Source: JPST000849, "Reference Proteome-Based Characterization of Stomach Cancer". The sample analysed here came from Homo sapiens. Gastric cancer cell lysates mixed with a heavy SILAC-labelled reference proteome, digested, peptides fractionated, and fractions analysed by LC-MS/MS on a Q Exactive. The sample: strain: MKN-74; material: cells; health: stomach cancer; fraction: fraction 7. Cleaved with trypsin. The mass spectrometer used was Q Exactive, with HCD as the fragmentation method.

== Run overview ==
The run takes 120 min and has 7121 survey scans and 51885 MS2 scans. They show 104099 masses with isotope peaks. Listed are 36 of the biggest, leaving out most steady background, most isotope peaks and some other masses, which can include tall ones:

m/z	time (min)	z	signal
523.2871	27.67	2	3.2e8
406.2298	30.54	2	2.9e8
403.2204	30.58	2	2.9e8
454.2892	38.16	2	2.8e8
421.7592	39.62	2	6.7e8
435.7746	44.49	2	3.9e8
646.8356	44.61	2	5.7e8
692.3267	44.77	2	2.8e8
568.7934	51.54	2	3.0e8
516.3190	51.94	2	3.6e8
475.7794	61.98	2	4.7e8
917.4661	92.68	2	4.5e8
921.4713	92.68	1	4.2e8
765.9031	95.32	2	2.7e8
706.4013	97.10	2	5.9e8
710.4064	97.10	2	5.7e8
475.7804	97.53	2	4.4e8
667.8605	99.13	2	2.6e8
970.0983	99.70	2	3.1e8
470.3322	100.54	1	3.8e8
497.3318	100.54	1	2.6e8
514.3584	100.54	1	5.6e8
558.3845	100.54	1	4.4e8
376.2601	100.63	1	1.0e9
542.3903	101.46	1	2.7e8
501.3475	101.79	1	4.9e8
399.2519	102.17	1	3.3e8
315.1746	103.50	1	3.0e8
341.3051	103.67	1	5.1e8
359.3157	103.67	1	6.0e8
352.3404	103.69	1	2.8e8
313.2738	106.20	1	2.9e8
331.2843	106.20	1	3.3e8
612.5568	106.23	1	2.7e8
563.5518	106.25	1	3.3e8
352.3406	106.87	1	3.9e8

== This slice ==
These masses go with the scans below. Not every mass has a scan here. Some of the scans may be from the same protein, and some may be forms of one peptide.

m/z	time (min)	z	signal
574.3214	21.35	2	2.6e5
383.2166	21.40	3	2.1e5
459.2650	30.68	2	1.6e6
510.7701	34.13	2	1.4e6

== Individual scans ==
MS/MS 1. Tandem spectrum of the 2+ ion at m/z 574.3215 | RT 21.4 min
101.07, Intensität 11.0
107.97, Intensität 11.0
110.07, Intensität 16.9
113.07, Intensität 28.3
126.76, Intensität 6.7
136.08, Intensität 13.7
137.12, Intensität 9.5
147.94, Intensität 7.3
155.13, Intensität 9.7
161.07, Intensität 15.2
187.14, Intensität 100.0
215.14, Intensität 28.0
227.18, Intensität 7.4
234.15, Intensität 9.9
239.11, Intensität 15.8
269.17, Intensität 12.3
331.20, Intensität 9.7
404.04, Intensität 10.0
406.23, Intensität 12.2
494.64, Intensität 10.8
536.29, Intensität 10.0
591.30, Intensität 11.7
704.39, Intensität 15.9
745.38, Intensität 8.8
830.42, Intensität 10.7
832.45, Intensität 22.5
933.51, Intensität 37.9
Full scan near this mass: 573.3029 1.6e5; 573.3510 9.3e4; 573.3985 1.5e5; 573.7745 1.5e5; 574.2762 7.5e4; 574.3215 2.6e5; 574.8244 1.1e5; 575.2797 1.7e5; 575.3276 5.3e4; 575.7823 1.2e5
Matches: {"TLTGALNAHNK[Label:13C(6)15N(2)]": "firm, 99%"}
Source protein: WD repeat-containing protein 11 (WDR11, Q9BZH6)
Identified fragments:
101.07, Intensität 11.0 [?]
107.97, Intensität 11.0 [?]
110.07, Intensität 16.9 [imm(H)]
113.07, Intensität 28.3 [?]
126.76, Intensität 6.7 [?]
136.08, Intensität 13.7 [?]
137.12, Intensität 9.5 [y1-H2O]
147.94, Intensität 7.3 [?]
155.13, Intensität 9.7 [y1]
161.07, Intensität 15.2 [?]
187.14, Intensität 100.0 [a2]
215.14, Intensität 28.0 [b2]
227.18, Intensität 7.4 [?]
234.15, Intensität 9.9 [?]
239.11, Intensität 15.8 [?]
269.17, Intensität 12.3 [y2]
331.20, Intensität 9.7 [?]
404.04, Intensität 10.0 [?]
406.23, Intensität 12.2 [y3]
494.64, Intensität 10.8 [?]
536.29, Intensität 10.0 [?]
591.30, Intensität 11.7 [y5]
704.39, Intensität 15.9 [y6]
745.38, Intensität 8.8 [?]
830.42, Intensität 10.7 [?]
832.45, Intensität 22.5 [y8]
933.51, Intensität 37.9 [y9]

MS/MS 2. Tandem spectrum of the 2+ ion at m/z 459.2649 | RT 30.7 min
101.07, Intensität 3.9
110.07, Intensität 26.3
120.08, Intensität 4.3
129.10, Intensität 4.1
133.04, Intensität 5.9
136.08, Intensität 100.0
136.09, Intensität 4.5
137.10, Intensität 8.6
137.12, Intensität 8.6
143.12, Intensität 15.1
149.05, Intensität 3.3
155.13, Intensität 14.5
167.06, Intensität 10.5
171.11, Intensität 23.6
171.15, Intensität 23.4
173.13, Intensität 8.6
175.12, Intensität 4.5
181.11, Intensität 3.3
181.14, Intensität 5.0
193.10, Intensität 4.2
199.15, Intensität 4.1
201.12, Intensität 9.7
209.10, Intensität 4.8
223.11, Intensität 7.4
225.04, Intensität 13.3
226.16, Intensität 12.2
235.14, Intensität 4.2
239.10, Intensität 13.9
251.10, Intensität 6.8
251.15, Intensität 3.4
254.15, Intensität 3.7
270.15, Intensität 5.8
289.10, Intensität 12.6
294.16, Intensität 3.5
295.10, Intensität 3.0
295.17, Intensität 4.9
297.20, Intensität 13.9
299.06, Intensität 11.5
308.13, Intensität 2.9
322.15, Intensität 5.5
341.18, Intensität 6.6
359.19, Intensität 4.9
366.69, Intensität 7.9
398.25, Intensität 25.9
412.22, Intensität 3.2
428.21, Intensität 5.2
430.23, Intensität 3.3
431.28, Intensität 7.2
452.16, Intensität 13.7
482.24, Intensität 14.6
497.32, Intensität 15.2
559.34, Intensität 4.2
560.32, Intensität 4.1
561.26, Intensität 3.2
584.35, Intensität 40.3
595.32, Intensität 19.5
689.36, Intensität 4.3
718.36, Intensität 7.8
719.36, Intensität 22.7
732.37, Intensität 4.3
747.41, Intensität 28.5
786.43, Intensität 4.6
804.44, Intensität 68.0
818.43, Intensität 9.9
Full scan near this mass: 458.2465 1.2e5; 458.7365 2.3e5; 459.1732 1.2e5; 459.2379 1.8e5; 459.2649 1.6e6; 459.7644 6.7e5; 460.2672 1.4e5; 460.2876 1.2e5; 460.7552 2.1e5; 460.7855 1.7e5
Matches: {"LGYSVTAAK[Label:13C(6)15N(2)]": "firm, 99%"}
Source protein: Sideroflexin-3 (SFXN3, Q9BWM7)
Identified fragments:
101.07, Intensität 3.9 [?]
110.07, Intensität 26.3 [?]
120.08, Intensität 4.3 [?]
129.10, Intensität 4.1 [?]
133.04, Intensität 5.9 [?]
136.08, Intensität 100.0 [imm(Y)]
136.09, Intensität 4.5 [?]
137.10, Intensität 8.6 [?]
137.12, Intensität 8.6 [y1-H2O]
143.12, Intensität 15.1 [a2]
149.05, Intensität 3.3 [?]
155.13, Intensität 14.5 [y1]
167.06, Intensität 10.5 [?]
171.11, Intensität 23.6 [b2]
171.15, Intensität 23.4 [?]
173.13, Intensität 8.6 [VT-CO internal]
175.12, Intensität 4.5 [?]
181.11, Intensität 3.3 [?]
181.14, Intensität 5.0 [?]
193.10, Intensität 4.2 [?]
199.15, Intensität 4.1 [?]
201.12, Intensität 9.7 [VT internal]
209.10, Intensität 4.8 [?]
223.11, Intensität 7.4 [YS-CO internal]
225.04, Intensität 13.3 [?]
226.16, Intensität 12.2 [y2]
235.14, Intensität 4.2 [?]
239.10, Intensität 13.9 [?]
251.10, Intensität 6.8 [YS internal]
251.15, Intensität 3.4 [?]
254.15, Intensität 3.7 [?]
270.15, Intensität 5.8 [?]
289.10, Intensität 12.6 [?]
294.16, Intensität 3.5 [?]
295.10, Intensität 3.0 [?]
295.17, Intensität 4.9 [?]
297.20, Intensität 13.9 [y3]
299.06, Intensität 11.5 [?]
308.13, Intensität 2.9 [GYS internal]
322.15, Intensität 5.5 [?]
341.18, Intensität 6.6 [?]
359.19, Intensität 4.9 [SVTA internal]
366.69, Intensität 7.9 [?]
398.25, Intensität 25.9 [y4]
412.22, Intensität 3.2 [?]
428.21, Intensität 5.2 [?]
430.23, Intensität 3.3 [?]
431.28, Intensität 7.2 [?]
452.16, Intensität 13.7 [?]
482.24, Intensität 14.6 [?]
497.32, Intensität 15.2 [y5]
559.34, Intensität 4.2 [?]
560.32, Intensität 4.1 [?]
561.26, Intensität 3.2 [?]
584.35, Intensität 40.3 [y6]
595.32, Intensität 19.5 [?]
689.36, Intensität 4.3 [?]
718.36, Intensität 7.8 [?]
719.36, Intensität 22.7 [?]
732.37, Intensität 4.3 [?]
747.41, Intensität 28.5 [y7]
786.43, Intensität 4.6 [y8-H2O]
804.44, Intensität 68.0 [y8]
818.43, Intensität 9.9 [?]

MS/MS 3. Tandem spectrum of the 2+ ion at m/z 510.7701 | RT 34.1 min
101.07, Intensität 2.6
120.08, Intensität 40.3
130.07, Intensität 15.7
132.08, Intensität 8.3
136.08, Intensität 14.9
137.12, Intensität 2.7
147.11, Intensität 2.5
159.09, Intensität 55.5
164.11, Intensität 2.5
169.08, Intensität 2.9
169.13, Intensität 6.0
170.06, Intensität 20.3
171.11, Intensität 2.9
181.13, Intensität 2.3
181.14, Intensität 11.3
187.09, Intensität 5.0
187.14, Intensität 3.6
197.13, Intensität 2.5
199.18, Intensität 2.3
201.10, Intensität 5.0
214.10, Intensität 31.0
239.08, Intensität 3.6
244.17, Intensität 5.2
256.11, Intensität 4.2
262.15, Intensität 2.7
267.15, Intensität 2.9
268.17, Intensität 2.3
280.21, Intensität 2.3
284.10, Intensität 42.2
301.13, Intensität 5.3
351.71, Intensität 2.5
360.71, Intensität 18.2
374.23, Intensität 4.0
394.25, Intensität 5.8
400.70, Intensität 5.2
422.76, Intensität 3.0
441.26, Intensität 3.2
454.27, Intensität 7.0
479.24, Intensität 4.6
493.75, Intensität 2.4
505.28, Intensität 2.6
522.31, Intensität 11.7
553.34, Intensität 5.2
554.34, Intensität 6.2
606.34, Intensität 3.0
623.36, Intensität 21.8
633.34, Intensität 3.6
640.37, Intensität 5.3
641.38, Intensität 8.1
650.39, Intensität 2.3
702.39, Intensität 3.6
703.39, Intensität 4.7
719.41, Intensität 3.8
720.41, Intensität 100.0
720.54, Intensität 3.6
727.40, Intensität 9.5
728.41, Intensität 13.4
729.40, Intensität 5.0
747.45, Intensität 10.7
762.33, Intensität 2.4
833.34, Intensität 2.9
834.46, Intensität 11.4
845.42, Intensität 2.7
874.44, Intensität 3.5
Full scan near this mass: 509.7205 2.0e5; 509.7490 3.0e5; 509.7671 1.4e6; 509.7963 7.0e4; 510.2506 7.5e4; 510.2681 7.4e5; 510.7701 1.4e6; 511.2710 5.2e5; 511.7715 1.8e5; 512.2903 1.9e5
Matches: {"WNPTQNVR[Label:13C(6)]": "firm, 99%"}
Source protein: Ubiquitin-conjugating enzyme E2 R1 (CDC34, P49427) (or a close relative)
Identified fragments:
101.07, Intensität 2.6 [imm(Q)]
120.08, Intensität 40.3 [?]
130.07, Intensität 15.7 [?]
132.08, Intensität 8.3 [?]
136.08, Intensität 14.9 [?]
137.12, Intensität 2.7 [?]
147.11, Intensität 2.5 [?]
159.09, Intensität 55.5 [imm(W)]
164.11, Intensität 2.5 [y1-NH3]
169.08, Intensität 2.9 [?]
169.13, Intensität 6.0 [?]
170.06, Intensität 20.3 [?]
171.11, Intensität 2.9 [?]
181.13, Intensität 2.3 [?]
181.14, Intensität 11.3 [y1]
187.09, Intensität 5.0 [?]
187.14, Intensität 3.6 [?]
197.13, Intensität 2.5 [?]
199.18, Intensität 2.3 [?]
201.10, Intensität 5.0 [?]
214.10, Intensität 31.0 [?]
239.08, Intensität 3.6 [?]
244.17, Intensität 5.2 [?]
256.11, Intensität 4.2 [?]
262.15, Intensität 2.7 [?]
267.15, Intensität 2.9 [?]
268.17, Intensität 2.3 [?]
280.21, Intensität 2.3 [y2]
284.10, Intensität 42.2 [b2-NH3]
301.13, Intensität 5.3 [b2]
351.71, Intensität 2.5 [y6-H2O²⁺]
360.71, Intensität 18.2 [y6²⁺]
374.23, Intensität 4.0 [?]
394.25, Intensität 5.8 [y3]
400.70, Intensität 5.2 [?]
422.76, Intensität 3.0 [?]
441.26, Intensität 3.2 [?]
454.27, Intensität 7.0 [?]
479.24, Intensität 4.6 [?]
493.75, Intensität 2.4 [?]
505.28, Intensität 2.6 [y4-NH3]
522.31, Intensität 11.7 [y4]
553.34, Intensität 5.2 [?]
554.34, Intensität 6.2 [?]
606.34, Intensität 3.0 [y5-NH3]
623.36, Intensität 21.8 [y5]
633.34, Intensität 3.6 [?]
640.37, Intensität 5.3 [?]
641.38, Intensität 8.1 [?]
650.39, Intensität 2.3 [?]
702.39, Intensität 3.6 [y6-H2O]
703.39, Intensität 4.7 [y6-NH3]
719.41, Intensität 3.8 [?]
720.41, Intensität 100.0 [y6]
720.54, Intensität 3.6 [?]
727.40, Intensität 9.5 [?]
728.41, Intensität 13.4 [?]
729.40, Intensität 5.0 [?]
747.45, Intensität 10.7 [?]
762.33, Intensität 2.4 [?]
833.34, Intensität 2.9 [?]
834.46, Intensität 11.4 [y7]
845.42, Intensität 2.7 [?]
874.44, Intensität 3.5 [?]

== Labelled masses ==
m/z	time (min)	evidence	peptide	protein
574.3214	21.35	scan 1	TLTGALNAHNK[Label:13C(6)15N(2)]	WDR11
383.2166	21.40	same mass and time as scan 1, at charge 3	TLTGALNAHNK[Label:13C(6)15N(2)]	WDR11
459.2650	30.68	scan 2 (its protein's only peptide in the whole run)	LGYSVTAAK[Label:13C(6)15N(2)]	SFXN3 (rests on one peptide)
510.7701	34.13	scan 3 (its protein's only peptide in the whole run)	WNPTQNVR[Label:13C(6)]	CDC34 (or a close relative) (rests on one peptide)